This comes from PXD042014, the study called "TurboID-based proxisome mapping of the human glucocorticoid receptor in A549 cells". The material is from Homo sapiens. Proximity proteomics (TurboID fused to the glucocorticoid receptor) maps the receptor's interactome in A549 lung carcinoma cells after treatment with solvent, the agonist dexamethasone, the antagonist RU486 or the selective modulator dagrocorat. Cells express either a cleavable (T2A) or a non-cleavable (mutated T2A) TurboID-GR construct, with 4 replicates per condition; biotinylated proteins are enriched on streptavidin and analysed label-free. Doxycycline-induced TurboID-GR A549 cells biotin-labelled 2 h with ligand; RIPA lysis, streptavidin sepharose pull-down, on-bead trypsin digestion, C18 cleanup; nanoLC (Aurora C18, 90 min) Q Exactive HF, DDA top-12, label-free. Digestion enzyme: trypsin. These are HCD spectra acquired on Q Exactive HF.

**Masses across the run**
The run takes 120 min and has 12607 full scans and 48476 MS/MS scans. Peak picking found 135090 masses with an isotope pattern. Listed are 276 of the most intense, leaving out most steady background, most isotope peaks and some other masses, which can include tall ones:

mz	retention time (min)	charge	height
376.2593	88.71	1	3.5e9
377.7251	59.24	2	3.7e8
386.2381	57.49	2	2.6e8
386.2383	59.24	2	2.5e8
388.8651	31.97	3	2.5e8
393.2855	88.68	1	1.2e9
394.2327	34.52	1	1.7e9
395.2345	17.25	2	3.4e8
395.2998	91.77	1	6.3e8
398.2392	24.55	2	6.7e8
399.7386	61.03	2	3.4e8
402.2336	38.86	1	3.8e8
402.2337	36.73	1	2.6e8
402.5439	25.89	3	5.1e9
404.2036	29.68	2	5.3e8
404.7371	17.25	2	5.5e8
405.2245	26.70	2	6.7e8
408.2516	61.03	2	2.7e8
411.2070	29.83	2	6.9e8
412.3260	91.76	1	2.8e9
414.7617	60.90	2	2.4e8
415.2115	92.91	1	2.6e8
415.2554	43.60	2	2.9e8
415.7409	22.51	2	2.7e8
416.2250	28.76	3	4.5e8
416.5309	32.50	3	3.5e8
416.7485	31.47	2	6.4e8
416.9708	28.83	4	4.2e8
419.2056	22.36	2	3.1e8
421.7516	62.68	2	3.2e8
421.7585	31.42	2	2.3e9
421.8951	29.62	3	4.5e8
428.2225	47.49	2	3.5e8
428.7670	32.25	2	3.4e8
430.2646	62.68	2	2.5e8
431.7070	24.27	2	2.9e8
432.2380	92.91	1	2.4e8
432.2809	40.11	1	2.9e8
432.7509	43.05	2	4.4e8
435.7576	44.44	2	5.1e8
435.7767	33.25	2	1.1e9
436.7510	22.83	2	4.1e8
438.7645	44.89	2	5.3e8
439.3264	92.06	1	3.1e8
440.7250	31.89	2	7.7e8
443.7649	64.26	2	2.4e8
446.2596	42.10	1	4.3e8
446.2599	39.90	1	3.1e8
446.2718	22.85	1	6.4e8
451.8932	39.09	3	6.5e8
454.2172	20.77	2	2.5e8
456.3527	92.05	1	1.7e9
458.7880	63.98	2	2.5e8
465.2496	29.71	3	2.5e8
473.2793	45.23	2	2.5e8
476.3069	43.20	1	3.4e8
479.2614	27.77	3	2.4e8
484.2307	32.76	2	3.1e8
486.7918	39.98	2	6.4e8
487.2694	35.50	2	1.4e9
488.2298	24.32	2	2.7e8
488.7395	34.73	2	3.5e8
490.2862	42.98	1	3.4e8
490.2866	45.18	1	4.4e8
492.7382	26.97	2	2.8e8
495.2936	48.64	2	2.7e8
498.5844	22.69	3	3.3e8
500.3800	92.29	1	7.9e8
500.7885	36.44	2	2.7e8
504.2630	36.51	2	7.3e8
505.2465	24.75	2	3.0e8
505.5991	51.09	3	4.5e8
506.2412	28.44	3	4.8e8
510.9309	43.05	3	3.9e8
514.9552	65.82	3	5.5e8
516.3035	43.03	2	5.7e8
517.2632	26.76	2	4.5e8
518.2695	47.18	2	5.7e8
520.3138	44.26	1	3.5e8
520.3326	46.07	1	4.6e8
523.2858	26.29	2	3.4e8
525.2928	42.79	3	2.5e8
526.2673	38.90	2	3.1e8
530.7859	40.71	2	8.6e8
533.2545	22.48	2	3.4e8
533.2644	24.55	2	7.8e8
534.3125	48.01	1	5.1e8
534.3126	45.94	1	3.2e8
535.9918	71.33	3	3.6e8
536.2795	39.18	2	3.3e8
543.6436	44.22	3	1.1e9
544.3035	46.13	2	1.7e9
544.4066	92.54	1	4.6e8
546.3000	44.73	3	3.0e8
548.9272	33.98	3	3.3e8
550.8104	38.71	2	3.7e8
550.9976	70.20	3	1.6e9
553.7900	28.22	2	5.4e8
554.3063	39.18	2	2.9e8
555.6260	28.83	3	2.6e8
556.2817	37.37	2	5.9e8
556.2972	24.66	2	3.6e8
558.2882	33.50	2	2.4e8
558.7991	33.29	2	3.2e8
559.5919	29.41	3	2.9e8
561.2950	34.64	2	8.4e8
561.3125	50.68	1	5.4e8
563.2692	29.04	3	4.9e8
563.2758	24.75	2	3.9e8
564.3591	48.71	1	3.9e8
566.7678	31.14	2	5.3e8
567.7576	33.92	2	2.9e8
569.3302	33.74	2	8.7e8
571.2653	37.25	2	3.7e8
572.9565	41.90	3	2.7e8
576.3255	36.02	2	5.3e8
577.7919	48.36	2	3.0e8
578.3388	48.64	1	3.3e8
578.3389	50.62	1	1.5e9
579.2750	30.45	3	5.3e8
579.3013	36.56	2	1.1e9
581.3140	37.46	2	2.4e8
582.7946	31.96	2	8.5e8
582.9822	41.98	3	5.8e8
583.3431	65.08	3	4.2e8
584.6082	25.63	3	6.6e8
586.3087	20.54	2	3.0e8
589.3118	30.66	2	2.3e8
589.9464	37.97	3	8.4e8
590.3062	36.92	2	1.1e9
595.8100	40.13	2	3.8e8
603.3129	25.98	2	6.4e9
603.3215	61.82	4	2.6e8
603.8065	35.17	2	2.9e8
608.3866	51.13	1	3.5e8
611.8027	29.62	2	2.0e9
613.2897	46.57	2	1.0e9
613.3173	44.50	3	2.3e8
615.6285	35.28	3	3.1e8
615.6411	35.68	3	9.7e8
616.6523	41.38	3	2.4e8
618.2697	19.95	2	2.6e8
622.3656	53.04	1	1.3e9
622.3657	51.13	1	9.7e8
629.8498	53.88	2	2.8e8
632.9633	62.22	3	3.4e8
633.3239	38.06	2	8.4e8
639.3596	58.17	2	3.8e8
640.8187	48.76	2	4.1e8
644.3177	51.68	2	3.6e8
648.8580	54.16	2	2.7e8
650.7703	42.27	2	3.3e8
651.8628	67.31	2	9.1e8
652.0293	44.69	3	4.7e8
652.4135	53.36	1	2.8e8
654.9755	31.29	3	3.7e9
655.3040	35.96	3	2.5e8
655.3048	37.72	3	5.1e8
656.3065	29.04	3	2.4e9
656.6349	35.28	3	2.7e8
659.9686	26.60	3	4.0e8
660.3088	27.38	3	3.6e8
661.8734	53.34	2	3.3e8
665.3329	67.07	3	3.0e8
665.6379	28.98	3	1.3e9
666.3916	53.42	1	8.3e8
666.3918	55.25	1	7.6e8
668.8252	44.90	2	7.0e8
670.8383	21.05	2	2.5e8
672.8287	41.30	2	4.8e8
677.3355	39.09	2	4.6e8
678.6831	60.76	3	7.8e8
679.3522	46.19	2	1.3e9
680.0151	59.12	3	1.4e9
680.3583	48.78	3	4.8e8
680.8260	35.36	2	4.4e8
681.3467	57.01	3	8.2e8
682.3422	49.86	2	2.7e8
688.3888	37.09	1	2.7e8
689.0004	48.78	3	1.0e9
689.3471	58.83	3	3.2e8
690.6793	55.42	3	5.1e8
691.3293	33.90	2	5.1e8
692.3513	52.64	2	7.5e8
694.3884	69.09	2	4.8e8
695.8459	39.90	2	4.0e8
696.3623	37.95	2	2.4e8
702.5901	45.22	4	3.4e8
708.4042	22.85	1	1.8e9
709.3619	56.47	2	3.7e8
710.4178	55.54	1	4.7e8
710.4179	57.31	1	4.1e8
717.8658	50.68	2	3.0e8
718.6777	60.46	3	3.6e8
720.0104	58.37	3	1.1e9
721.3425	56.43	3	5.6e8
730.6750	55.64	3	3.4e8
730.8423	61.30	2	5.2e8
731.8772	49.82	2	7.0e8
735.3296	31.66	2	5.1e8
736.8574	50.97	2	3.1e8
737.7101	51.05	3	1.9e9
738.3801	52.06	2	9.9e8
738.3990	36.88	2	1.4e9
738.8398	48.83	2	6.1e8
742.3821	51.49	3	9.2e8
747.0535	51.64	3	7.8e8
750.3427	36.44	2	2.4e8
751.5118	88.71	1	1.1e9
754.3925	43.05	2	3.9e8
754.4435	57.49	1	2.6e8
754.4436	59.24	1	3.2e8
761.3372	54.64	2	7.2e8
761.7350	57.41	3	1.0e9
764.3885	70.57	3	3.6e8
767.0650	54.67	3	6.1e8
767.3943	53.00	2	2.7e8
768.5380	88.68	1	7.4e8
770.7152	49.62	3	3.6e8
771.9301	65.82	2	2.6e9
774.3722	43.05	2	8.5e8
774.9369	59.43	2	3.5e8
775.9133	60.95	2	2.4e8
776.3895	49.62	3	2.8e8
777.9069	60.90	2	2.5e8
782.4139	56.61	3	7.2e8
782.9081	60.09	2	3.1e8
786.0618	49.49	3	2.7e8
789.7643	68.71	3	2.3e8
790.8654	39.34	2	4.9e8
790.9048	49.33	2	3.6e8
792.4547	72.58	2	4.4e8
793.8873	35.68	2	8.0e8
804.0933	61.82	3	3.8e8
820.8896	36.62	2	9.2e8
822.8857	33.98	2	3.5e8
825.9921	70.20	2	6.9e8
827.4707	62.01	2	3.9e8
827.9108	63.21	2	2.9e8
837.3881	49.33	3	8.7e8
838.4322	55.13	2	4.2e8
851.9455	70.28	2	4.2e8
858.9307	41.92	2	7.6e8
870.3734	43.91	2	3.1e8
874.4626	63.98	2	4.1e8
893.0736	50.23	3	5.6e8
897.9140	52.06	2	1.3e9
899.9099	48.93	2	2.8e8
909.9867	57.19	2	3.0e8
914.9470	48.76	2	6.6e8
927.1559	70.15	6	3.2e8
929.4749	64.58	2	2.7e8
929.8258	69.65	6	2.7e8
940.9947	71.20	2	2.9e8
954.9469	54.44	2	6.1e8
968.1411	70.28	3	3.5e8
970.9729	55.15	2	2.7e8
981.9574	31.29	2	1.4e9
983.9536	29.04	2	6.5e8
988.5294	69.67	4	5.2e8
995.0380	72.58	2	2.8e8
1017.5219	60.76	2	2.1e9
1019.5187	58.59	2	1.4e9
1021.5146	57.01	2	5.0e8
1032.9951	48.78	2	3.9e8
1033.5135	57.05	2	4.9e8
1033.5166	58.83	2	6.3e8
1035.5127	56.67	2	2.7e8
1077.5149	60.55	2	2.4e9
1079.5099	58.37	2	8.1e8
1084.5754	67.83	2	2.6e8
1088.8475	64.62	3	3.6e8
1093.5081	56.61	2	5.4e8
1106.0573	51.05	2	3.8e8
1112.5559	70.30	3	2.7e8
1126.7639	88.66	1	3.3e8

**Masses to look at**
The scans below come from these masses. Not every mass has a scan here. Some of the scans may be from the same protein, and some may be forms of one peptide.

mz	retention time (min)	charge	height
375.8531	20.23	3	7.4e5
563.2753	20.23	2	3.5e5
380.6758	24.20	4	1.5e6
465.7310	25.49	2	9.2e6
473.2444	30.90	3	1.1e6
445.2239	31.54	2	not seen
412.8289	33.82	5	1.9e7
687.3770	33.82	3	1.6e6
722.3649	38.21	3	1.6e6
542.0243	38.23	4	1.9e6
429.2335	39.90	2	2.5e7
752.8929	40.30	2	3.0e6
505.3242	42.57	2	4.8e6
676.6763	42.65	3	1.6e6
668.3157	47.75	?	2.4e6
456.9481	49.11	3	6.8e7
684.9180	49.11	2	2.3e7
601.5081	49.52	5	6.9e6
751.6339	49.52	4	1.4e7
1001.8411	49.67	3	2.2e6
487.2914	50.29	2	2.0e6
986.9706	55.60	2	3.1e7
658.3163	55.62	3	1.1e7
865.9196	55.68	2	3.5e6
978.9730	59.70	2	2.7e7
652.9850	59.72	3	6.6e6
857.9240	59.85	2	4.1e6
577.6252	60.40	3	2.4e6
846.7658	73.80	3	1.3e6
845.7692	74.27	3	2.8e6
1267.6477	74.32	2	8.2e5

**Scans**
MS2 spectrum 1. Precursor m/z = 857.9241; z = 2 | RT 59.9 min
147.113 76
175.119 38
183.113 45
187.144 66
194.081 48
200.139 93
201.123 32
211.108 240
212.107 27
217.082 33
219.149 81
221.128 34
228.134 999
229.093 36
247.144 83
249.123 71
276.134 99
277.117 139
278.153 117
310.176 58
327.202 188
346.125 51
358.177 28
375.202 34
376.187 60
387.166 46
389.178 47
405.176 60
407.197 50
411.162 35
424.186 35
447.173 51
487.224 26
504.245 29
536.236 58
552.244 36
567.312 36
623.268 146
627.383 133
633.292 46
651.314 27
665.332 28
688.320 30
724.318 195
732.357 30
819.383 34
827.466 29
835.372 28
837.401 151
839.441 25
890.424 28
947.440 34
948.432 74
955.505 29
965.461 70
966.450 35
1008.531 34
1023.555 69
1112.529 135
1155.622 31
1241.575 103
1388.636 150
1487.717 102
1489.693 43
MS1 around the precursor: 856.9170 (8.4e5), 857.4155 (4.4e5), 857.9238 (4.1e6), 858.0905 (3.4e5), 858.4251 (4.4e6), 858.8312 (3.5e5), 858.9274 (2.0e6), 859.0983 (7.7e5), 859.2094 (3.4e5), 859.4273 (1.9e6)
Possible peptides:
1) VQVFEFQLTSEEMK (confidence 99%)
Fragment assignments: [(228.13, "b2"), (211.11, "b2-NH3"), (724.32, "y6"), (327.20, "b3"), (837.40, "y7"), (1388.64, "y11"), (623.27, "y5"), (277.12, "FE internal"), (1112.53, "y9"), (278.15, "y2"), (1241.58, "y10"), (1487.72, "y12"), (276.13, "FQ internal"), (200.14, "a2"), (247.14, "VF internal"), (219.15, "VF-CO internal"), (147.11, "y1"), (948.43, "y8-NH3"), (249.12, "FE-CO internal"), (965.46, "y8"), (376.19, "VFE internal"), (405.18, "EFQ internal"), (536.24, "y4"), (310.18, "b3-NH3"), (447.17, "TSEE internal"), (346.13, "SEE internal"), (407.20, "y3"), (387.17, "EFQ-H2O internal"), (552.24, "FEFQ internal"), (424.19, "FEF internal"), (375.20, "QVF internal"), (947.44, "y8-H2O"), (819.38, "y7-H2O"), (217.08, "SE internal"), (504.25, "QVFE internal"), (358.18, "VFE-H2O internal")]

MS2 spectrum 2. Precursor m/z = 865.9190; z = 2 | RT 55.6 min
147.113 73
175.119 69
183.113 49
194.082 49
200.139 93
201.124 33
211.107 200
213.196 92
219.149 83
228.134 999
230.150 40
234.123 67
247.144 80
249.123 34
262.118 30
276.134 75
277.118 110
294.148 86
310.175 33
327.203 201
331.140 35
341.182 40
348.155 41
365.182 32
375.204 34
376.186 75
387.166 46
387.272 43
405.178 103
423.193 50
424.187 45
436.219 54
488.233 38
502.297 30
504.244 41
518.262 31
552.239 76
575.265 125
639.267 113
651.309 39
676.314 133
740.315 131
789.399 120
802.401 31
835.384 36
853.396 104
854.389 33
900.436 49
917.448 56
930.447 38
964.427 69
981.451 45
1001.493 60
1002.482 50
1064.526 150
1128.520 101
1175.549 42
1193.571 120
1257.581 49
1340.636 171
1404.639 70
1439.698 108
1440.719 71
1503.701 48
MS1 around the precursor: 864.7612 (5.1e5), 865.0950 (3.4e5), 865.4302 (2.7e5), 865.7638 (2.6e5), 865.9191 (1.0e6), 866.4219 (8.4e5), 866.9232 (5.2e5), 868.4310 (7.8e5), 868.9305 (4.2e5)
Compared with scan 1, the neutral mass is about 15.99 Da heavier. Recurring here: scan 1's b2, b3 and y1. Shifted by that mass: that scan's y2 to 294.15, y3 to 423.19, y4 to 552.24, y5 to 639.27, y6 to 740.32.
Possible peptides:
1) VQVFEFQLTSEEM[Oxidation]K (confidence 99%)
Fragment assignments: [(228.13, "b2"), (327.20, "b3"), (211.11, "b2-NH3"), (1340.64, "y11-CH4SO"), (1064.53, "y9-CH4SO"), (676.31, "y6-CH4SO"), (740.32, "y6"), (575.27, "y5-CH4SO"), (789.40, "y7-CH4SO"), (1193.57, "y10-CH4SO"), (639.27, "y5"), (277.12, "y2-NH3"), (1439.70, "y12-CH4SO"), (853.40, "y7"), (405.18, "y3-H2O"), (1128.52, "y9"), (200.14, "a2"), (294.15, "y2"), (219.15, "VF-CO internal"), (247.14, "VF internal"), (552.24, "y4"), (276.13, "FQ internal"), (376.19, "VFE internal"), (147.11, "y1"), (1404.64, "y11"), (964.43, "y8-NH3"), (423.19, "y3"), (1257.58, "y10"), (1503.70, "y12"), (981.45, "y8"), (424.19, "FEF internal"), (504.24, "QVFE internal"), (230.15, "y2-CH4SO"), (488.23, "y4-CH4SO"), (835.38, "y7-H2O"), (375.20, "QVF internal"), (310.18, "b3-NH3"), (518.26, "EFQL internal")]

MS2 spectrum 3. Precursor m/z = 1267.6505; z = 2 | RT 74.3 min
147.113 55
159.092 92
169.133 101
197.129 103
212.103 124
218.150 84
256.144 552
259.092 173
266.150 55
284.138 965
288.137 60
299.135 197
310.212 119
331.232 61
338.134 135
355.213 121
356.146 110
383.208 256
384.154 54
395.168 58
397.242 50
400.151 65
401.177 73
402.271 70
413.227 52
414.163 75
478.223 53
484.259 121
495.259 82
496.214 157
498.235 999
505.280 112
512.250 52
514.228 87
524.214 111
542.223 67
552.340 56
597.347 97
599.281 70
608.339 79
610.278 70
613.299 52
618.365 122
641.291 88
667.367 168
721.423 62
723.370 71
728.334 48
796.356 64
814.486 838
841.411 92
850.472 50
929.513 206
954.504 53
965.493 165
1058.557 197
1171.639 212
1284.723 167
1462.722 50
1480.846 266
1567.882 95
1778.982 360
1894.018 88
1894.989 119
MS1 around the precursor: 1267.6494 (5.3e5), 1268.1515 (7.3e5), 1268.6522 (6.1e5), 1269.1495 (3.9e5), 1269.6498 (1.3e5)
Possible peptides:
1) EEPWVDPNSPVLLEDPVLCALAK (confidence 99%)
Fragment assignments: [(498.24, "PWVD internal"), (814.49, "y8"), (1778.98, "y17"), (1480.85, "y14"), (383.21, "PWV internal"), (1171.64, "y11"), (929.51, "y9"), (1058.56, "y10"), (299.14, "PNS internal"), (259.09, "b2"), (667.37, "PVLLED internal"), (1284.72, "y12"), (338.13, "b3-H2O"), (618.37, "y6"), (484.26, "PVLCA internal"), (310.21, "PVL internal"), (505.28, "y5"), (524.21, "b4-H2O"), (356.15, "b3"), (597.35, "PVLCAL internal"), (1567.88, "y15"), (159.09, "imm W"), (641.29, "b5"), (514.23, "a4"), (218.15, "y2"), (495.26, "PNSPV internal"), (608.34, "PNSPVL internal"), (414.16, "DPNS internal"), (402.27, "y4"), (542.22, "b4"), (331.23, "y3"), (288.14, "LCA internal"), (552.34, "PVLLE internal"), (147.11, "y1"), (512.25, "EPWV internal"), (613.30, "a5"), (397.24, "SPVL internal")]

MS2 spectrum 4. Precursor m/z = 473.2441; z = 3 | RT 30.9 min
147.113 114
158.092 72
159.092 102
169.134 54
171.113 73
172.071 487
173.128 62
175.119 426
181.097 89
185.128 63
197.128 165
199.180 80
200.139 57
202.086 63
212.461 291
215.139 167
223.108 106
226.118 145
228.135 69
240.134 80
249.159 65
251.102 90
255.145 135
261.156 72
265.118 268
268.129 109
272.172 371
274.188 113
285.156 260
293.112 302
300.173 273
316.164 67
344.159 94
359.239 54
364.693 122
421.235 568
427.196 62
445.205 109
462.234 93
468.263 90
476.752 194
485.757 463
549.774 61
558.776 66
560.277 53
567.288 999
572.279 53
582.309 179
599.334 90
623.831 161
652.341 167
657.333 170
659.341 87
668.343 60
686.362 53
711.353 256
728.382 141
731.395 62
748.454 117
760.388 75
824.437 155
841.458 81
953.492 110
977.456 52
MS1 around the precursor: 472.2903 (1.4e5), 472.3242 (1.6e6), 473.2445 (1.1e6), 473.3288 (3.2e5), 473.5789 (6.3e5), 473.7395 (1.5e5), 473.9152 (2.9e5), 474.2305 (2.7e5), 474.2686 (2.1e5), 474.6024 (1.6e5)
Possible peptides:
1) NGLYEIENGRPR (confidence 99%)
Fragment assignments: [(567.29, "y9²⁺"), (421.24, "y7²⁺"), (172.07, "b2"), (485.76, "y8²⁺"), (175.12, "y1"), (272.17, "y2"), (293.11, "YE internal"), (300.17, "y5²⁺"), (265.12, "YE-CO internal"), (285.16, "b3"), (711.35, "y6-NH3"), (476.75, "y8-H2O²⁺"), (582.31, "y5-NH3"), (652.34, "y11²⁺"), (623.83, "y10²⁺"), (824.44, "y7-NH3"), (728.38, "y6"), (255.15, "y2-NH3"), (364.69, "y6²⁺"), (268.13, "b3-NH3"), (468.26, "y4-NH3"), (599.33, "y5"), (841.46, "y7"), (171.11, "GL internal"), (158.09, "y1-NH3"), (558.78, "y9-NH3²⁺")]

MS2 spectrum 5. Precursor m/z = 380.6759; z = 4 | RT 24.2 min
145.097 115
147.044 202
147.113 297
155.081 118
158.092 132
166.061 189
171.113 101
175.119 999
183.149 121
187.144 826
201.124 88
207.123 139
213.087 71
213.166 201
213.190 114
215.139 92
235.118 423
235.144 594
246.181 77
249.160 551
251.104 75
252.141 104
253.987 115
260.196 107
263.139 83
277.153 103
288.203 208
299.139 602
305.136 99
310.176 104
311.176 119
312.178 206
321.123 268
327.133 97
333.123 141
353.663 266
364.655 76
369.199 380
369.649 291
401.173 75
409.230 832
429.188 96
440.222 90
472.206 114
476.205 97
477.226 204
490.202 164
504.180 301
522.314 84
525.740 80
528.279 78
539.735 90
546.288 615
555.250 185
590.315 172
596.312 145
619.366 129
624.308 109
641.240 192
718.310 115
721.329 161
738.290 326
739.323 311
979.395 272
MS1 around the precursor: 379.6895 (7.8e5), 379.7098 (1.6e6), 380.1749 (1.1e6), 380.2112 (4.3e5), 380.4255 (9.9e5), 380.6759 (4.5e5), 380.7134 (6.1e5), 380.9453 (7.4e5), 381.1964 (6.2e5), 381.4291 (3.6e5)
Possible peptides:
1) LYYVCTAPHCGHR (confidence 90%)
Fragment assignments: [(175.12, "y1"), (249.16, "a2"), (369.20, "y3"), (353.66, "y6²⁺"), (312.18, "y2"), (158.09, "y1-NH3"), (472.21, "y4"), (277.15, "b2"), (305.14, "y5²⁺"), (440.22, "b3")]

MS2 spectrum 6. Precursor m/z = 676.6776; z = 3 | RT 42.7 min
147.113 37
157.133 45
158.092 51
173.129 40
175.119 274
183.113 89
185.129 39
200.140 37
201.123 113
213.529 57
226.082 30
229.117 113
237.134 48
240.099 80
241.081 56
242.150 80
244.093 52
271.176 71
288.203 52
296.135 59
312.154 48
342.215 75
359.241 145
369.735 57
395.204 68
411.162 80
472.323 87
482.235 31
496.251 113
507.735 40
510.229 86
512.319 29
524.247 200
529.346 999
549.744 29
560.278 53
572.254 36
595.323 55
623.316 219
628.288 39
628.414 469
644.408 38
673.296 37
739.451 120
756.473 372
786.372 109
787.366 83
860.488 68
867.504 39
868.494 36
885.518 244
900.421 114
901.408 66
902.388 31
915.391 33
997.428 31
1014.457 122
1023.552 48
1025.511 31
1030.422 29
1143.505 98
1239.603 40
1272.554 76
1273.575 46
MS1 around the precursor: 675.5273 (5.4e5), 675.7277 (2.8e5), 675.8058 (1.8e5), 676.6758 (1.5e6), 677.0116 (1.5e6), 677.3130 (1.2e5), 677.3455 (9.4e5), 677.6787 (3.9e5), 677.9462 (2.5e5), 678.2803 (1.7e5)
Possible peptides:
1) IDSAHVYNNEEQVGLAIR (confidence 99%)
Fragment assignments: [(529.35, "y5"), (628.41, "y6"), (756.47, "y7"), (175.12, "y1"), (885.52, "y8"), (623.32, "b6"), (524.25, "b5"), (359.24, "y3"), (1014.46, "b9"), (739.45, "y7-NH3"), (900.42, "b8"), (496.25, "a5"), (229.12, "b2"), (201.12, "a2"), (786.37, "b7"), (1143.51, "b10"), (472.32, "y4"), (411.16, "DSAH internal"), (242.15, "GLA internal"), (1272.55, "b11"), (342.22, "y3-NH3"), (271.18, "y2-NH3"), (395.20, "SAHV internal"), (296.14, "SAH internal"), (595.32, "a6"), (288.20, "y2"), (244.09, "NE internal"), (158.09, "y1-NH3"), (237.13, "HV internal"), (157.13, "LA-CO internal"), (507.74, "b9²⁺"), (867.50, "y8-H2O"), (185.13, "LA internal"), (572.25, "b10²⁺"), (868.49, "y8-NH3"), (997.43, "b9-NH3"), (226.08, "NE-H2O internal"), (512.32, "y5-NH3")]

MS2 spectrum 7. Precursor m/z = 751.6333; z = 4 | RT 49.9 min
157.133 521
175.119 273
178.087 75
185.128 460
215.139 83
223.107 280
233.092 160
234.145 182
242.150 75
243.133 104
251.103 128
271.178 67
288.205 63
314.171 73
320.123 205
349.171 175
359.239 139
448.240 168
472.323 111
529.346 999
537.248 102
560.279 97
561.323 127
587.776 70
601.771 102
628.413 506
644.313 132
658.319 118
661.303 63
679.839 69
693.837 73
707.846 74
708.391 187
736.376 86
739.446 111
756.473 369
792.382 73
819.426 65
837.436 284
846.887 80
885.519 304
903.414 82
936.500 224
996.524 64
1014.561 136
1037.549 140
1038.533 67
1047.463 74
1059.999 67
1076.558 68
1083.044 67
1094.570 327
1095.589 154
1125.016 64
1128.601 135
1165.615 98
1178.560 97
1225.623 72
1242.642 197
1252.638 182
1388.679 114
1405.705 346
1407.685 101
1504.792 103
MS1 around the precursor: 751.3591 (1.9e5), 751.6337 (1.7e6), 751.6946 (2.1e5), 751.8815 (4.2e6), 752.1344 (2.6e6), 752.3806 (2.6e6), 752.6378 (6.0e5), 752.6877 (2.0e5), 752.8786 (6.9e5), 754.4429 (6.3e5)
Relative to scan 6, the neutral mass is about 975.49 Da heavier. The peaks in common include scan 6's y1, y2, y3, y4, y5, y6, y7 and y8. Moved by the same mass, divided by the ion's charge: scan 6's b10²⁺ to 1060.00 (b19²⁺ here).
Possible peptides:
1) LAIEAGFHHIDSAHVYNNEEQVGLAIR (confidence 99%)
Fragment assignments: [(529.35, "y5"), (157.13, "a2"), (628.41, "y6"), (185.13, "b2"), (756.47, "y7"), (1405.71, "y12"), (885.52, "y8"), (175.12, "y1"), (1242.64, "y11"), (359.24, "y3"), (1014.56, "y9"), (1128.60, "y10"), (1388.68, "y12-NH3"), (739.45, "y7-NH3"), (472.32, "y4"), (243.13, "IE internal"), (215.14, "IE-CO internal"), (242.15, "GLA internal"), (314.17, "AIE internal"), (1225.62, "y11-NH3"), (1083.04, "y19²⁺"), (1060.00, "b19²⁺"), (271.18, "y2-NH3"), (288.21, "y2")]

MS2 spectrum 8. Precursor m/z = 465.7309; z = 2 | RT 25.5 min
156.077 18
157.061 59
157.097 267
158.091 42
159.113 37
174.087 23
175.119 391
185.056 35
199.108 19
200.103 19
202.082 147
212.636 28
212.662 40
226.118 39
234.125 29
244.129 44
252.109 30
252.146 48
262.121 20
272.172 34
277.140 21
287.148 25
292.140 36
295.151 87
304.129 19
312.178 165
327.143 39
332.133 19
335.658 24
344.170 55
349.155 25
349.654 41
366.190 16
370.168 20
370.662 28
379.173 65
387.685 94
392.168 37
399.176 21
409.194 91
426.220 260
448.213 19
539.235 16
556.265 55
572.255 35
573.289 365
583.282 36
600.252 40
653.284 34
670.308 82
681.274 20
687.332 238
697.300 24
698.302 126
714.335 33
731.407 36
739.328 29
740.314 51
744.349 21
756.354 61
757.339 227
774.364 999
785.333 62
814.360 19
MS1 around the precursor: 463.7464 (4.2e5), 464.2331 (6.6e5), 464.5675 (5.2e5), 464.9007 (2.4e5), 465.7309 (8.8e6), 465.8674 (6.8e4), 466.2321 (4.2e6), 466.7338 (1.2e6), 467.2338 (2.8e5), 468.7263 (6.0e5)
Possible peptides:
1) GVSNFNHR (confidence 99%)
Fragment assignments: [(774.36, "y6"), (175.12, "y1"), (573.29, "y4"), (157.10, "b2"), (426.22, "y3"), (687.33, "y5"), (757.34, "y6-NH3"), (312.18, "y2"), (202.08, "SN internal"), (387.69, "y6²⁺"), (409.19, "y3-NH3"), (295.15, "y2-NH3"), (670.31, "y5-NH3"), (379.17, "y6-NH3²⁺"), (344.17, "y5²⁺"), (556.27, "y4-NH3"), (244.13, "b3"), (158.09, "y1-NH3"), (226.12, "b3-H2O"), (252.11, "NH internal"), (234.13, "NF-CO internal"), (287.15, "y4²⁺"), (335.66, "y5-NH3²⁺"), (174.09, "SN-CO internal"), (399.18, "FNH internal"), (262.12, "NF internal")]

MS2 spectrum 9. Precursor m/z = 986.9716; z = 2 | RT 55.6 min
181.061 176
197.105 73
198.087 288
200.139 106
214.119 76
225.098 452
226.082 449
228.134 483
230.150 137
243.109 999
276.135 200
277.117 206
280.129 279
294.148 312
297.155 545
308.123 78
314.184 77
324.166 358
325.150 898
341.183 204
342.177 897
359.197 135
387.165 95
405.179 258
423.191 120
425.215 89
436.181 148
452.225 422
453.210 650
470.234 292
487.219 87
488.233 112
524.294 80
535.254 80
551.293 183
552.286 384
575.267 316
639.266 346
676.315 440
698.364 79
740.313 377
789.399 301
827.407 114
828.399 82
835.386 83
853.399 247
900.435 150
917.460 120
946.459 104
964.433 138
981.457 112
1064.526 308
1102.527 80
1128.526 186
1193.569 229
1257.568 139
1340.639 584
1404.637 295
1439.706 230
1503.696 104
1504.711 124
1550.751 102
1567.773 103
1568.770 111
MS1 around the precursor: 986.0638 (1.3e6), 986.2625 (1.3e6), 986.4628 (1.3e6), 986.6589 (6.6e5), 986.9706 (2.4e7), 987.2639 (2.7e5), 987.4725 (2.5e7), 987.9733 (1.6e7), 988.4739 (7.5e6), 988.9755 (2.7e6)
Relative to scan 2, the neutral mass is about 242.11 Da heavier. Shared peaks include that scan's y5, y6, y7, y8, y9, y10, y11 and y12. Moved by the same mass: that scan's b2 to 470.23 (b4 here).
Possible peptides:
1) QNVQVFEFQLTSEEM[Oxidation]K (confidence 99%)
Fragment assignments: [(243.11, "b2"), (325.15, "b3-NH3"), (342.18, "b3"), (453.21, "b4-NH3"), (1340.64, "y11-CH4SO"), (228.13, "VQ internal"), (225.10, "b2-H2O"), (226.08, "b2-NH3"), (676.32, "y6-CH4SO"), (452.23, "b4-H2O"), (740.31, "y6"), (324.17, "b3-H2O"), (639.27, "y5"), (575.27, "y5-CH4SO"), (294.15, "y2"), (1064.53, "y9-CH4SO"), (789.40, "y7-CH4SO"), (1404.64, "y11"), (470.23, "b4"), (405.18, "y3-H2O"), (853.40, "y7"), (1439.71, "y12-CH4SO"), (1193.57, "y10-CH4SO"), (277.12, "FE internal"), (276.14, "y2-H2O"), (1128.53, "y9"), (551.29, "b5-H2O"), (1257.57, "y10"), (964.43, "y8-NH3"), (230.15, "y2-CH4SO"), (1504.71, "y12 isotope"), (423.19, "y3"), (917.46, "y8-CH4SO"), (827.41, "b7-H2O"), (981.46, "y8"), (488.23, "y4-CH4SO"), (1568.77, "y13-CH4SO isotope"), (200.14, "VQ-CO internal"), (1503.70, "y12"), (1567.77, "y13-CH4SO"), (1550.75, "b13"), (835.39, "y7-H2O"), (1102.53, "b9-H2O"), (698.36, "b6-H2O"), (314.18, "a3"), (214.12, "NV internal")]

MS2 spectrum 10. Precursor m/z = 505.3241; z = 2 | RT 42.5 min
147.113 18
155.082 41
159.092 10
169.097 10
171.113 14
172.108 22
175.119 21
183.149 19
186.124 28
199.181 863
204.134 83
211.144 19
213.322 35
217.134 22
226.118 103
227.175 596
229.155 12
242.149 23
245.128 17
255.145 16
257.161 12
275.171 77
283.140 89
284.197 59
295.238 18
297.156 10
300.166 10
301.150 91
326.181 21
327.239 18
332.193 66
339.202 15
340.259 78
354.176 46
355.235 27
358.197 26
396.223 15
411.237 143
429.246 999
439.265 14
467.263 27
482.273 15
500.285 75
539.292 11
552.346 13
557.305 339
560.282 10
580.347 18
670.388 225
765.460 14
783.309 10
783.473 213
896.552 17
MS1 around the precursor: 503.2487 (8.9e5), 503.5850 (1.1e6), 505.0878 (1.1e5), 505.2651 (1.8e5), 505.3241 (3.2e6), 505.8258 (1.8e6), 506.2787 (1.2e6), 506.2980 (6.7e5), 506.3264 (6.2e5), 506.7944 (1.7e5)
Possible peptides:
1) ILLIQQPGK (confidence 95%)
Fragment assignments: [(429.25, "y4"), (199.18, "a2"), (227.18, "b2"), (557.31, "y5"), (670.39, "y6"), (783.47, "y7"), (411.24, "y4-H2O"), (226.12, "QP internal"), (283.14, "QPG internal"), (204.13, "y2"), (340.26, "b3"), (354.18, "QQP internal"), (155.08, "PG internal"), (186.12, "y2-H2O"), (467.26, "IQQP internal"), (355.24, "LIQ internal"), (242.15, "IQ internal"), (147.11, "y1"), (896.55, "y8")]

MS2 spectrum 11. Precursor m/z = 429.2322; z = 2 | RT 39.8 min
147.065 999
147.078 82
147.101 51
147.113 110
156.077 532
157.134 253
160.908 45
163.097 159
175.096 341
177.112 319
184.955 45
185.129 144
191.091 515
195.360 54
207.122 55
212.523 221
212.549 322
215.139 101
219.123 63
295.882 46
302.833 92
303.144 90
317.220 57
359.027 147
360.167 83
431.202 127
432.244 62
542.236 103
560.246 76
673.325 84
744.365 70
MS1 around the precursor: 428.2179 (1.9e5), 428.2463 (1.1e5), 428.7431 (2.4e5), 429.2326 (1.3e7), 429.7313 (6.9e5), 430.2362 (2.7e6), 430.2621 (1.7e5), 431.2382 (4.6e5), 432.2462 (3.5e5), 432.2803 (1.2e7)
Possible peptides:
1) LAIEAGFH (confidence 90%)
Fragment assignments: [(156.08, "y1"), (157.13, "a2"), (185.13, "b2"), (431.20, "y4"), (542.24, "y5-H2O"), (303.14, "y2"), (673.33, "y6"), (360.17, "y3"), (560.25, "y5"), (744.37, "y7")]

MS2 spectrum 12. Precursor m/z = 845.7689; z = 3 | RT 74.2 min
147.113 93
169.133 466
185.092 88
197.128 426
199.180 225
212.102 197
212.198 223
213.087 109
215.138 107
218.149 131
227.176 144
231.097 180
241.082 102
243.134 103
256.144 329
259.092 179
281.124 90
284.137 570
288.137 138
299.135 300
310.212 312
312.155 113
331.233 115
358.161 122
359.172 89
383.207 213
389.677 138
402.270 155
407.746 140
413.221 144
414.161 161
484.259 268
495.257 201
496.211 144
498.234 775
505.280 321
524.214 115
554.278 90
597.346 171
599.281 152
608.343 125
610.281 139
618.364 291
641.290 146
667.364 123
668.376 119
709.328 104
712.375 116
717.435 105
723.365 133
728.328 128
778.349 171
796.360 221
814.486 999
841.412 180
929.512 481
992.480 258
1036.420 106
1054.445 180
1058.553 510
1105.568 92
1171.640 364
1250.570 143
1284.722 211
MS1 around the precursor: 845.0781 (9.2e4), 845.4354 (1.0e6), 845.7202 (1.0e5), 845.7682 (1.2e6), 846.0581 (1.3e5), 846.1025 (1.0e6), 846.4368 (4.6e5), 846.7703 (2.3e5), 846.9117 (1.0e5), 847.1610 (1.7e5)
Possible peptides:
1) EEPWVDPNSPVLLEDPVLCALAK with an M+1 precursor (confidence 99%)
Fragment assignments: [(814.49, "y8"), (498.23, "PWVD internal"), (1058.55, "y10"), (929.51, "y9"), (1171.64, "y11"), (505.28, "y5"), (310.21, "PVL internal"), (299.14, "PNS internal"), (618.36, "y6"), (484.26, "PVLCA internal"), (383.21, "PWV internal"), (1284.72, "y12"), (495.26, "PNSPV internal"), (231.10, "a2"), (1054.45, "b9"), (259.09, "b2"), (597.35, "PVLCAL internal"), (414.16, "DPNS internal"), (402.27, "y4"), (641.29, "b5"), (413.22, "PVLC internal"), (1250.57, "b11"), (407.75, "y8²⁺"), (288.14, "LCA internal"), (218.15, "y2"), (608.34, "PNSPVL internal"), (667.36, "PVLLED internal"), (358.16, "LED internal"), (524.21, "b4-H2O"), (331.23, "y3"), (312.16, "VDP internal"), (717.44, "y7"), (709.33, "PWVDPN internal"), (241.08, "b2-H2O"), (147.11, "y1"), (281.12, "PNS-H2O internal"), (359.17, "CALA internal")]

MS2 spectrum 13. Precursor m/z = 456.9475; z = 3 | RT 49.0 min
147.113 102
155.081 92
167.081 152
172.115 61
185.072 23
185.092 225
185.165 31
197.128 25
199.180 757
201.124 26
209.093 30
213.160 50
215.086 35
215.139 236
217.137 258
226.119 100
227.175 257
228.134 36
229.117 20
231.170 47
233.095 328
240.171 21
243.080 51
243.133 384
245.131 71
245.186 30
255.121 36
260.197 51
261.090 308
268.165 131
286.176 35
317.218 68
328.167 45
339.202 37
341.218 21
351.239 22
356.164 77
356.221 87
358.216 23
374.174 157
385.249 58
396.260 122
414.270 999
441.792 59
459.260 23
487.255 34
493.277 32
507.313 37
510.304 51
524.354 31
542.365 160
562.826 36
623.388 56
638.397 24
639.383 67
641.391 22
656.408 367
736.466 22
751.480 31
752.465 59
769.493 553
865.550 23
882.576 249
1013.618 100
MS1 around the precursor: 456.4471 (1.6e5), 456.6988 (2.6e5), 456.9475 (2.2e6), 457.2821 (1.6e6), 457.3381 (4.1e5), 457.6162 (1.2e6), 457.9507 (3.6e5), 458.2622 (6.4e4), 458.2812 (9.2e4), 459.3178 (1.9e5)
Possible peptides:
1) LLEMILNKPGLK (confidence 99%)
Fragment assignments: [(414.27, "y4"), (199.18, "a2"), (769.49, "y7"), (243.13, "LE internal"), (656.41, "y6"), (233.10, "EM-CO internal"), (261.09, "EM internal"), (217.14, "MI-CO internal"), (227.18, "b2"), (882.58, "y8"), (215.14, "LE-CO internal"), (542.37, "y5"), (374.17, "LEM internal"), (268.17, "PGL internal"), (396.26, "y4-H2O"), (147.11, "y1"), (1013.62, "y9"), (155.08, "PG internal"), (356.22, "b3"), (356.16, "LEM-H2O internal"), (245.13, "MI internal"), (317.22, "y3"), (639.38, "y6-NH3"), (752.47, "y7-NH3"), (441.79, "y8²⁺"), (385.25, "y7²⁺"), (260.20, "y2"), (243.08, "EM-H2O internal"), (507.31, "y9²⁺"), (562.83, "y10-H2O²⁺"), (228.13, "LN internal"), (487.26, "b4"), (459.26, "a4"), (865.55, "y8-NH3"), (358.22, "MIL internal"), (341.22, "ILN internal")]

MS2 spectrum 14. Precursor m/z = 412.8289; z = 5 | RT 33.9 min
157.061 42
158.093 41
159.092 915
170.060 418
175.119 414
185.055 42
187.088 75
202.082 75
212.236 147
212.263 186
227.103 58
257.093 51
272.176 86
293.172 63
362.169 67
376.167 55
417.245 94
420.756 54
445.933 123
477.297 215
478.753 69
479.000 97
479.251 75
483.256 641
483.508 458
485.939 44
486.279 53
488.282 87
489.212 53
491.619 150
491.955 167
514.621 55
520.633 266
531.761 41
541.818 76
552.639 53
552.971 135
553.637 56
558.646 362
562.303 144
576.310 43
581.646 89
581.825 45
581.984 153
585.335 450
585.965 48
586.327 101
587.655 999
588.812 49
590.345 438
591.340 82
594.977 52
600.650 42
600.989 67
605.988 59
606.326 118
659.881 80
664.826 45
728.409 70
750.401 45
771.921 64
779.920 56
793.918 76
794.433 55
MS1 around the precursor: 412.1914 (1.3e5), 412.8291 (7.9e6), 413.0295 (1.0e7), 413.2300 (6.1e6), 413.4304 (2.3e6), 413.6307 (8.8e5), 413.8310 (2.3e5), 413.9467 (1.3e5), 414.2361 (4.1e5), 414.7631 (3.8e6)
Possible peptides:
1) LWSNSHRPELVRPALER (confidence 99%)
Fragment assignments: [(587.66, "y15³⁺"), (159.09, "imm W"), (585.34, "y5"), (590.35, "y10²⁺"), (175.12, "y1"), (558.65, "y14³⁺"), (520.63, "y13³⁺"), (477.30, "y8²⁺"), (491.96, "y12³⁺ isotope"), (491.62, "y12³⁺"), (445.93, "y11³⁺"), (586.33, "b15³⁺"), (417.25, "y3"), (488.28, "y4"), (272.18, "a2"), (659.88, "y11-NH3²⁺"), (541.82, "y9²⁺"), (202.08, "SN internal"), (728.41, "y12-NH3²⁺"), (771.92, "y13-NH3²⁺"), (293.17, "y5²⁺"), (227.10, "PE internal"), (420.76, "y7²⁺"), (158.09, "y1-NH3")]

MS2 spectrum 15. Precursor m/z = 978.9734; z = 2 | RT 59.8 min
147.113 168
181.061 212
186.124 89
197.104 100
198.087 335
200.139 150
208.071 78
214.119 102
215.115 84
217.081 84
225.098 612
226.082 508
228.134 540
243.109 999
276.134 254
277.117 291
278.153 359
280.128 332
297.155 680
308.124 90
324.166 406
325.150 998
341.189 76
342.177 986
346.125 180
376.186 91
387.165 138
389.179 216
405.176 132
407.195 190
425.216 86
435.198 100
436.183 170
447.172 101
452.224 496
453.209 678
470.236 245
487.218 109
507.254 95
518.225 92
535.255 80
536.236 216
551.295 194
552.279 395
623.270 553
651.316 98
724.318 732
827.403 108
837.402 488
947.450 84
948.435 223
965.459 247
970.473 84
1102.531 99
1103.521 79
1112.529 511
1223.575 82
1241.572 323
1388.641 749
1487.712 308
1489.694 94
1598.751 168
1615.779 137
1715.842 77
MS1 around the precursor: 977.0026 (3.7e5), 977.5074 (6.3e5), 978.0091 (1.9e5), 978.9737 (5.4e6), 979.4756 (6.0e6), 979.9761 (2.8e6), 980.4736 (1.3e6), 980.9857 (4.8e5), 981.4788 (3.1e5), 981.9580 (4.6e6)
Relative to scan 9, the neutral mass is about 16.00 Da lighter. The peaks in common include scan 9's b2, b3 and b4. Moved by the same mass: scan 9's y2 to 278.15, y3 to 407.20, y5 to 623.27, y6 to 724.32, y7 to 837.40.
Possible peptides:
1) QNVQVFEFQLTSEEMK (confidence 99%)
Fragment assignments: [(243.11, "b2"), (325.15, "b3-NH3"), (342.18, "b3"), (1388.64, "y11"), (724.32, "y6"), (453.21, "b4-NH3"), (225.10, "b2-H2O"), (623.27, "y5"), (228.13, "VQ internal"), (1112.53, "y9"), (226.08, "b2-NH3"), (452.22, "b4-H2O"), (837.40, "y7"), (324.17, "b3-H2O"), (552.28, "b5-NH3"), (278.15, "y2"), (1241.57, "y10"), (1487.71, "y12"), (277.12, "FE internal"), (276.13, "FQ internal"), (965.46, "y8"), (470.24, "b4"), (948.44, "y8-NH3"), (536.24, "y4"), (551.30, "b5-H2O"), (407.20, "y3"), (346.13, "SEE internal"), (147.11, "y1"), (1598.75, "y13-NH3"), (200.14, "VQ-CO internal"), (387.17, "EFQ-H2O internal"), (1615.78, "y13"), (405.18, "EFQ internal"), (827.40, "b7-H2O"), (214.12, "NV internal"), (447.17, "TSEE internal"), (1102.53, "b9-H2O"), (518.23, "y4-H2O"), (376.19, "VFE internal"), (186.12, "NV-CO internal"), (947.45, "y8-H2O"), (217.08, "SE internal"), (215.12, "a2"), (1103.52, "b9-NH3")]

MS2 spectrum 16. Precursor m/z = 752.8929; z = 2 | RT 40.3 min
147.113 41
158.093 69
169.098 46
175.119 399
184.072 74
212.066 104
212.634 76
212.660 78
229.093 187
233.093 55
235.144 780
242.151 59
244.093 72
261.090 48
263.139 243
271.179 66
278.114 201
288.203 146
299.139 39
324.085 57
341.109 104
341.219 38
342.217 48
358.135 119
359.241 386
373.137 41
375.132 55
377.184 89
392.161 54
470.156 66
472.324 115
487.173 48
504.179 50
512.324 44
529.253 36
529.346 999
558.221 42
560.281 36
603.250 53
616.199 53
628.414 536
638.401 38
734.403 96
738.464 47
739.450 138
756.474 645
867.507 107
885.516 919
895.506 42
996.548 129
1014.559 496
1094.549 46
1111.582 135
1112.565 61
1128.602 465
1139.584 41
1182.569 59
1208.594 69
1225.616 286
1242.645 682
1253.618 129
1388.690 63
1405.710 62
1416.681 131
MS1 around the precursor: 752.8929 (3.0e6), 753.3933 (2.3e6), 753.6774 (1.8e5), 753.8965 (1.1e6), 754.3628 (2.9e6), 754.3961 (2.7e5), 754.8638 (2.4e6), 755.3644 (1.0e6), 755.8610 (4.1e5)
Relative to scan 6, this peptide measures about 523.24 Da lighter. Shared peaks include scan 6's y1, y2, y3, y4, y5, y6, y7 and y8. Moved by the same mass: scan 6's b7 to 263.14 (b2 here), b8 to 377.18 (b3 here).
Possible peptides:
1) VYNNEEQVGLAIR (confidence 99%)
Fragment assignments: [(529.35, "y5"), (885.52, "y8"), (235.14, "a2"), (1242.65, "y11"), (756.47, "y7"), (628.41, "y6"), (1014.56, "y9"), (1128.60, "y10"), (175.12, "y1"), (359.24, "y3"), (1225.62, "y11-NH3"), (263.14, "b2"), (278.11, "YN internal"), (229.09, "NN internal"), (288.20, "y2"), (739.45, "y7-NH3"), (1111.58, "y10-NH3"), (996.55, "y9-H2O"), (358.14, "NNE internal"), (472.32, "y4"), (867.51, "y8-H2O"), (377.18, "b3"), (244.09, "NE internal"), (158.09, "y1-NH3"), (271.18, "y2-NH3"), (1388.69, "y12-NH3"), (1405.71, "y12"), (242.15, "GLA internal"), (342.22, "y3-NH3"), (512.32, "y5-NH3"), (373.14, "NEE internal"), (341.22, "VGLA internal")]

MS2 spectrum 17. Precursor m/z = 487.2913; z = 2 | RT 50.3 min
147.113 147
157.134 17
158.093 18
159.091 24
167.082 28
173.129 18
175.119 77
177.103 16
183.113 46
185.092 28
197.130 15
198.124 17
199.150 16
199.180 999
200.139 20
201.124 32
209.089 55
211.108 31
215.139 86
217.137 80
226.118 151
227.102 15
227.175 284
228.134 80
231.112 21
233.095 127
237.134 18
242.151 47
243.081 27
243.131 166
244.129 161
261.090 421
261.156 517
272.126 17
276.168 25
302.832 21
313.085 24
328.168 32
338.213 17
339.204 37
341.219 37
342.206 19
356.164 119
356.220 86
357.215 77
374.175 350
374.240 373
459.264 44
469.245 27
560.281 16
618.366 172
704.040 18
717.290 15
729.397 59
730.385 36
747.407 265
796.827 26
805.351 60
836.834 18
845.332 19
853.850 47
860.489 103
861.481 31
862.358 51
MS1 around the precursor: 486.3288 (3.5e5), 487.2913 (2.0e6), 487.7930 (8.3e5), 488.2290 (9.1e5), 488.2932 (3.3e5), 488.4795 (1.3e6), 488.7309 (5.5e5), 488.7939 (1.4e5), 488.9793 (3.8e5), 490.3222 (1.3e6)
Compared with scan 13, the neutral mass is about 395.25 Da lighter. Recurring here: that scan's b2, b3 and y1. Shifted by that mass: that scan's y6 to 261.16 (y2 here), y7 to 374.24 (y3 here), y9 to 618.37 (y5 here).
Possible peptides:
1) LLEMILNK (confidence 99%)
Fragment assignments: [(199.18, "a2"), (261.16, "y2"), (261.09, "EM internal"), (374.24, "y3"), (374.18, "LEM internal"), (227.18, "b2"), (747.41, "y6"), (618.37, "y5"), (244.13, "y2-NH3"), (147.11, "y1"), (233.10, "EM-CO internal"), (356.16, "LEM-H2O internal"), (860.49, "y7"), (356.22, "b3"), (228.13, "LN internal"), (357.22, "y3-NH3"), (729.40, "y6-H2O"), (341.22, "ILN internal"), (730.39, "y6-NH3"), (469.25, "b4-H2O"), (243.08, "EM-H2O internal"), (200.14, "LN-CO internal")]

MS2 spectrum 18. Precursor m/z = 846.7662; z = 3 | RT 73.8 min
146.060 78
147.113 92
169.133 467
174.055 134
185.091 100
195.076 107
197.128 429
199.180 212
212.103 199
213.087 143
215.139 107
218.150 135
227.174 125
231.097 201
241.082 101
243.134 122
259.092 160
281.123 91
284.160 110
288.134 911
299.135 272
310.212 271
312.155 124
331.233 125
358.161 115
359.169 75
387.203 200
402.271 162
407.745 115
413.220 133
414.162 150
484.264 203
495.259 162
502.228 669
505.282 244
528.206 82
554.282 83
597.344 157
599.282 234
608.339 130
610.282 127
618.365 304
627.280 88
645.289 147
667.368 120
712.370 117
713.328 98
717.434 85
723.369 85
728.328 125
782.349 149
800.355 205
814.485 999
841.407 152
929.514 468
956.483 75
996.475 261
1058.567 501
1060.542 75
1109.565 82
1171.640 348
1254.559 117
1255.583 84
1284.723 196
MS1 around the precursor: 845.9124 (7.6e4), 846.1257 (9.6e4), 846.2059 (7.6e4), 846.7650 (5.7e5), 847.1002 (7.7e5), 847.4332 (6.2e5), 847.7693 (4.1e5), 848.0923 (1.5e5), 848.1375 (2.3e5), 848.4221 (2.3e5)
Compared with scan 3, the neutral mass is about 3.99 Da heavier. Recurring here: scan 3's y3, y4, y5, y6, y8, y9, y11 and y12. Shifted by that mass: scan 3's b5 to 645.29.
Possible peptides:
1) EEPW[Trp->Kynurenin]VDPNSPVLLEDPVLCALAK (confidence 90%)
Fragment assignments: [(814.49, "y8"), (502.23, "PW[Trp->Kynurenin]VD internal"), (929.51, "y9"), (1171.64, "y11"), (618.37, "y6"), (299.14, "PNS internal"), (310.21, "PVL internal"), (505.28, "y5"), (599.28, "PW[Trp->Kynurenin]VDP internal"), (231.10, "a2"), (387.20, "PW[Trp->Kynurenin]V internal"), (1284.72, "y12"), (495.26, "PNSPV internal"), (402.27, "y4"), (259.09, "b2"), (597.34, "PVLCAL internal"), (414.16, "DPNS internal"), (645.29, "b5"), (218.15, "y2"), (413.22, "PVLC internal"), (608.34, "PNSPVL internal"), (331.23, "y3"), (312.16, "VDP internal"), (667.37, "PVLLED internal"), (1254.56, "b11"), (407.75, "y8²⁺"), (358.16, "LED internal"), (284.16, "SPV internal"), (241.08, "b2-H2O"), (713.33, "PW[Trp->Kynurenin]VDPN internal"), (147.11, "y1"), (281.12, "PNS-H2O internal"), (627.28, "b5-H2O"), (717.43, "y7"), (528.21, "b4-H2O")]

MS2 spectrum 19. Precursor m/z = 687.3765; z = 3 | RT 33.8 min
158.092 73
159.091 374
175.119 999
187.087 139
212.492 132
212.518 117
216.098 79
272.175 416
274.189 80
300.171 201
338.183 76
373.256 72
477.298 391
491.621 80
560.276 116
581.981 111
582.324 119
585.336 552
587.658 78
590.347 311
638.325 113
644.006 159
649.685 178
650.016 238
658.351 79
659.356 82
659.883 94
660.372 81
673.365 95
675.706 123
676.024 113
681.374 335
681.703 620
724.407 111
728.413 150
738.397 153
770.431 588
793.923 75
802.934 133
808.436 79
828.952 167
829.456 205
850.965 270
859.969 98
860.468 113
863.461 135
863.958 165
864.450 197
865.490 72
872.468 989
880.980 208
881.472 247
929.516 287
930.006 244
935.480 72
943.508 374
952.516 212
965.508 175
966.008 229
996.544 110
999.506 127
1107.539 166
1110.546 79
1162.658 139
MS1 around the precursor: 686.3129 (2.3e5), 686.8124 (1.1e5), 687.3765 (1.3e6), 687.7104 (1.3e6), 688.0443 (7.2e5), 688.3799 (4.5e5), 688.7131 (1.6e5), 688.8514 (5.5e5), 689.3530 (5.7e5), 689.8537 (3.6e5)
The same neutral mass as scan 14, at another charge and at about the same time. Shared peaks include scan 14's y1, y5, y8²⁺, y10²⁺ and y15³⁺.
Possible peptides:
1) LWSNSHRPELVRPALER (confidence 90%)
Fragment assignments: [(175.12, "y1"), (872.47, "y15-NH3²⁺"), (681.70, "parent-NH3³⁺"), (585.34, "y5"), (272.18, "a2"), (477.30, "y8²⁺"), (159.09, "imm W"), (943.51, "b16²⁺"), (681.37, "parent-H2O³⁺"), (590.35, "y10²⁺"), (650.02, "y16³⁺ isotope"), (966.01, "y16-NH3²⁺ isotope"), (880.98, "y15²⁺"), (829.46, "y14-NH3²⁺ isotope"), (300.17, "b2"), (649.69, "y16³⁺"), (965.51, "y16-NH3²⁺"), (828.95, "y14-NH3²⁺"), (1107.54, "b9"), (738.40, "b12²⁺"), (728.41, "y12-NH3²⁺"), (1162.66, "y10-NH3"), (724.41, "y6-NH3"), (659.88, "y11-NH3²⁺"), (587.66, "y15³⁺"), (158.09, "y1-NH3")]

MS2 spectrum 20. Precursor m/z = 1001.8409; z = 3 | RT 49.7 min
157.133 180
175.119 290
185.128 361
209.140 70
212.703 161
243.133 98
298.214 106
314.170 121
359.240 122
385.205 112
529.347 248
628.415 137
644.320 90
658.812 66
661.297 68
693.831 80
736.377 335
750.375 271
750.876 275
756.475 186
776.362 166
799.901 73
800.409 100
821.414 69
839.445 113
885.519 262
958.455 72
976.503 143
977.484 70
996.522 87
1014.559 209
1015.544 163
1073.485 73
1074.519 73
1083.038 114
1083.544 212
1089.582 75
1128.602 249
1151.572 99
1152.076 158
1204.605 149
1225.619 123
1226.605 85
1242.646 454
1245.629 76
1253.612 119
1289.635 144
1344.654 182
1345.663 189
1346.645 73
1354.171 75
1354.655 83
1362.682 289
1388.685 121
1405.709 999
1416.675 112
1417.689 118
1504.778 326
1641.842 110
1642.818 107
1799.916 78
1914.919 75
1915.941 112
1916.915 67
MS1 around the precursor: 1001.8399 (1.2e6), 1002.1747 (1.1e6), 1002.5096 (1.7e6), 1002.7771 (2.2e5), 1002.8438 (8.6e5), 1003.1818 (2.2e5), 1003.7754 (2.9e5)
The same neutral mass as scan 7, in a different charge state and at about the same time. The peaks in common include that scan's y6, y7, y8, y9, y10, y11, y12 and y19²⁺.
Possible peptides:
1) LAIEAGFHHIDSAHVYNNEEQVGLAIR (confidence 99%)
Fragment assignments: [(1405.71, "y12"), (1242.65, "y11"), (185.13, "b2"), (1504.78, "y13"), (175.12, "y1"), (1362.68, "b13"), (750.88, "b14²⁺ isotope"), (750.38, "b14²⁺"), (885.52, "y8"), (1128.60, "y10"), (529.35, "y5"), (1083.54, "y19²⁺ isotope"), (1014.56, "y9"), (756.48, "y7"), (157.13, "a2"), (1152.08, "y20²⁺ isotope"), (1204.61, "b11"), (976.50, "b9"), (628.42, "y6"), (1225.62, "y11-NH3"), (359.24, "y3"), (1388.69, "y12-NH3"), (314.17, "AIE internal"), (1253.61, "y22²⁺"), (1083.04, "y19²⁺"), (839.45, "b8"), (1641.84, "y14"), (298.21, "b3"), (800.41, "b15²⁺ isotope"), (1151.57, "y20²⁺"), (243.13, "IE internal"), (1799.92, "y16"), (1914.92, "y17"), (1089.58, "b10"), (1074.52, "y19-NH3²⁺"), (799.90, "b15²⁺"), (821.41, "y14²⁺")]

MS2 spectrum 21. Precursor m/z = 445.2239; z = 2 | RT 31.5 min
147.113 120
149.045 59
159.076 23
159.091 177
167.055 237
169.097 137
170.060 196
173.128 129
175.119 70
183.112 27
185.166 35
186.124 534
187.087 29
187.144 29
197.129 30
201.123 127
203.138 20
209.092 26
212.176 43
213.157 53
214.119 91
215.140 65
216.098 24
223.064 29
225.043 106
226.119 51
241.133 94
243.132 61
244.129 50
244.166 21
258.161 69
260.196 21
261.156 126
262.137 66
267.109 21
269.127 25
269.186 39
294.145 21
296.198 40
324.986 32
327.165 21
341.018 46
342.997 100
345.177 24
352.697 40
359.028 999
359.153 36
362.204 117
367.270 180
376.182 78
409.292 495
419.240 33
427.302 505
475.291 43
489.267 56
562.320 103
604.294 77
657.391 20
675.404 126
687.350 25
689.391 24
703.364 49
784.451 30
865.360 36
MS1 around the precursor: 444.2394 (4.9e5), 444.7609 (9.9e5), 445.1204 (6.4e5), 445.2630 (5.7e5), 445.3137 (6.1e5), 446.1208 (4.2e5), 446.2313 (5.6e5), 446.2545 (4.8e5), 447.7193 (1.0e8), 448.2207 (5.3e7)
Possible peptides:
1) WVDINDK (confidence 90%)
Fragment assignments: [(159.09, "imm W"), (147.11, "y1"), (376.18, "y3"), (604.29, "y5"), (258.16, "a2"), (262.14, "y2"), (489.27, "y4"), (244.13, "y2-H2O"), (703.36, "y6"), (359.15, "y3-NH3")]

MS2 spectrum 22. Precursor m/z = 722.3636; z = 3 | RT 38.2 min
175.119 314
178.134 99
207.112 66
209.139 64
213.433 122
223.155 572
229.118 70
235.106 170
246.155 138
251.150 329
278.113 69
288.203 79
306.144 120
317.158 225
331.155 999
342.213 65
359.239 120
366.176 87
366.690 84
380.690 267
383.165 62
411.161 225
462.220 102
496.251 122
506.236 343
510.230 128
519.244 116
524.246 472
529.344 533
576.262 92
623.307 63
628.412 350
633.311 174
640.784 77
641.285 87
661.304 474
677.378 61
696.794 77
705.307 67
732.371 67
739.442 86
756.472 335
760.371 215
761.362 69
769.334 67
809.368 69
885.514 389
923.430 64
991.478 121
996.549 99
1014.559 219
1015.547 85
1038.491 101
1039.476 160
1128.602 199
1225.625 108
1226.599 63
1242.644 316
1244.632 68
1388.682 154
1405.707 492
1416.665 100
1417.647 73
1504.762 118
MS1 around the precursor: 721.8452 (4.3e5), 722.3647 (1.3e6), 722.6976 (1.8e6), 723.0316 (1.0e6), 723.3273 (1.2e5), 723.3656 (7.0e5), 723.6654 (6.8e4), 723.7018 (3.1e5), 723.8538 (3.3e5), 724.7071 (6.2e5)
Against scan 6, this peptide measures about 137.06 Da heavier. Recurring here: scan 6's y1, y2, y3, y5, y6, y7 and y8. Shifted by that mass, divided by the ion's charge: that scan's b2 to 366.18 (b3 here), b5 to 661.30 (b6 here), b6 to 760.37 (b7 here), b7 to 923.43 (b8 here), b9²⁺ to 576.26 (b10²⁺ here).
Possible peptides:
1) HIDSAHVYNNEEQVGLAIR (confidence 99%)
Fragment assignments: [(331.16, "b6²⁺"), (223.16, "a2"), (529.34, "y5"), (1405.71, "y12"), (661.30, "b6"), (524.25, "b5"), (885.51, "y8"), (628.41, "y6"), (506.24, "b5-H2O"), (756.47, "y7"), (251.15, "b2"), (1242.64, "y11"), (175.12, "y1"), (380.69, "b7²⁺"), (411.16, "DSAH internal"), (1014.56, "y9"), (760.37, "b7"), (1128.60, "y10"), (633.31, "a6"), (1388.68, "y12-NH3"), (496.25, "a5"), (359.24, "y3"), (1504.76, "y13"), (519.24, "b9²⁺"), (1225.63, "y11-NH3"), (462.22, "b8²⁺"), (996.55, "y9-H2O"), (576.26, "b10²⁺"), (641.29, "b11²⁺ isotope"), (366.18, "b3"), (739.44, "y7-NH3"), (288.20, "y2"), (640.78, "b11²⁺"), (696.79, "b12-NH3²⁺"), (229.12, "ID internal"), (278.11, "YN internal"), (705.31, "b12²⁺"), (769.33, "b13²⁺"), (342.21, "y3-NH3"), (923.43, "b8")]

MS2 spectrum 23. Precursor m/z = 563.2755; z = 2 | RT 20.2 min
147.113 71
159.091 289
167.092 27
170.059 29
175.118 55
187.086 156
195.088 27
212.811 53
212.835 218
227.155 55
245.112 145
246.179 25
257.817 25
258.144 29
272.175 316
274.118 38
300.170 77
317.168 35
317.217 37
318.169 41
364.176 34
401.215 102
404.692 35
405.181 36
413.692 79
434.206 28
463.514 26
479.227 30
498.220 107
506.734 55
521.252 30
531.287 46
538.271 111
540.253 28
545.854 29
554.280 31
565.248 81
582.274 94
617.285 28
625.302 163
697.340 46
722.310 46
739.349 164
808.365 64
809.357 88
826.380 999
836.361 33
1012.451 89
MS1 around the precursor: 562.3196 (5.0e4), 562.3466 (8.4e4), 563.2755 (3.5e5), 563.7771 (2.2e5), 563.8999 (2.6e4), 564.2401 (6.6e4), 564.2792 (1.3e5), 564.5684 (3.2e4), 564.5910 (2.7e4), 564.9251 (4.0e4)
Possible peptides:
1) LWSNSHRPE (confidence 99%)
Fragment assignments: [(826.38, "y7"), (272.18, "a2"), (159.09, "imm W"), (739.35, "y6"), (625.30, "y5"), (245.11, "y2"), (538.27, "y4"), (498.22, "y8-NH3²⁺"), (401.22, "y3"), (1012.45, "y8"), (809.36, "y7-NH3"), (413.69, "y7²⁺"), (300.17, "b2"), (808.37, "y7-H2O"), (506.73, "y8²⁺"), (722.31, "y6-NH3"), (274.12, "WS internal"), (405.18, "y7-NH3²⁺"), (404.69, "y7-H2O²⁺"), (521.25, "y4-NH3")]

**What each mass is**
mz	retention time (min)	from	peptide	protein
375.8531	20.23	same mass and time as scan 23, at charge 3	LWSNSHRPE	AKR1C2
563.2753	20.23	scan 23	LWSNSHRPE	AKR1C2
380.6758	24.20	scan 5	LYYVCTAPHCGHR	POLR2I
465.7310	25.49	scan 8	GVSNFNHR	AKR1C2
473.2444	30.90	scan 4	NGLYEIENGRPR	NUDT9
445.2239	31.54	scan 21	WVDINDK	NUDT9
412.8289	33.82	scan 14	LWSNSHRPELVRPALER	AKR1C2
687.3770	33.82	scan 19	LWSNSHRPELVRPALER	AKR1C2
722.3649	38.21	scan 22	HIDSAHVYNNEEQVGLAIR	AKR1C2
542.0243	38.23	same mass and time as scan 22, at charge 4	HIDSAHVYNNEEQVGLAIR	AKR1C2
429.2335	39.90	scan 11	LAIEAGFH	AKR1C2
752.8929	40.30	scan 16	VYNNEEQVGLAIR	AKR1C2
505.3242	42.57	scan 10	ILLIQQPGK	POP1
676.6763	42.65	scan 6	IDSAHVYNNEEQVGLAIR	AKR1C2
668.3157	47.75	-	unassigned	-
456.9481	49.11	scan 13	LLEMILNKPGLK	AKR1C2
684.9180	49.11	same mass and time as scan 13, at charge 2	LLEMILNKPGLK	AKR1C2
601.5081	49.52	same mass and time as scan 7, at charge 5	LAIEAGFHHIDSAHVYNNEEQVGLAIR	AKR1C2
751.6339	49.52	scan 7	LAIEAGFHHIDSAHVYNNEEQVGLAIR	AKR1C2
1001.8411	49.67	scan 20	LAIEAGFHHIDSAHVYNNEEQVGLAIR	AKR1C2
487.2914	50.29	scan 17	LLEMILNK	AKR1C2
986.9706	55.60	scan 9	QNVQVFEFQLTSEEM[Oxidation]K	AKR1C2 (or a close relative)
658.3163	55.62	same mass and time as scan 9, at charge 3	QNVQVFEFQLTSEEM[Oxidation]K	AKR1C2 (or a close relative)
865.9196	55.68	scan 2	VQVFEFQLTSEEM[Oxidation]K	AKR1C2 (or a close relative)
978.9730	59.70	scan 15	QNVQVFEFQLTSEEMK	AKR1C2 (or a close relative)
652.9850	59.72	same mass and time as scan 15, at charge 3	QNVQVFEFQLTSEEMK	AKR1C2 (or a close relative)
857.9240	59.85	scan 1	VQVFEFQLTSEEMK	AKR1C2 (or a close relative)
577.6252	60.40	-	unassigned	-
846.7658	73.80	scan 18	EEPW[Trp->Kynurenin]VDPNSPVLLEDPVLCALAK	AKR1C2 (or a close relative)
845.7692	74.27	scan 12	EEPWVDPNSPVLLEDPVLCALAK with an M+1 precursor	AKR1C2 (or a close relative)
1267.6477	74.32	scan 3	EEPWVDPNSPVLLEDPVLCALAK	AKR1C2 (or a close relative)

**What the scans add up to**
- Scans 1, 2, 3, 6, 7, 8, 9, 11, 12, 13, 14, 15, 16, 17, 18, 19, 20, 22 and 23: 13 peptides of Aldo-keto reductase family 1 member C2 (AKR1C2, P52895). These scans cover residues 40-66, 85-101, 164-183, 224-246 and 279-294 of its 323 residues. 3 of the peptides could also come from a close relative.
- Scans 4 and 21: 2 peptides of ADP-ribose pyrophosphatase, mitochondrial (NUDT9, Q9BW91). These scans cover residues 137-148 and 311-317 of its 350 residues.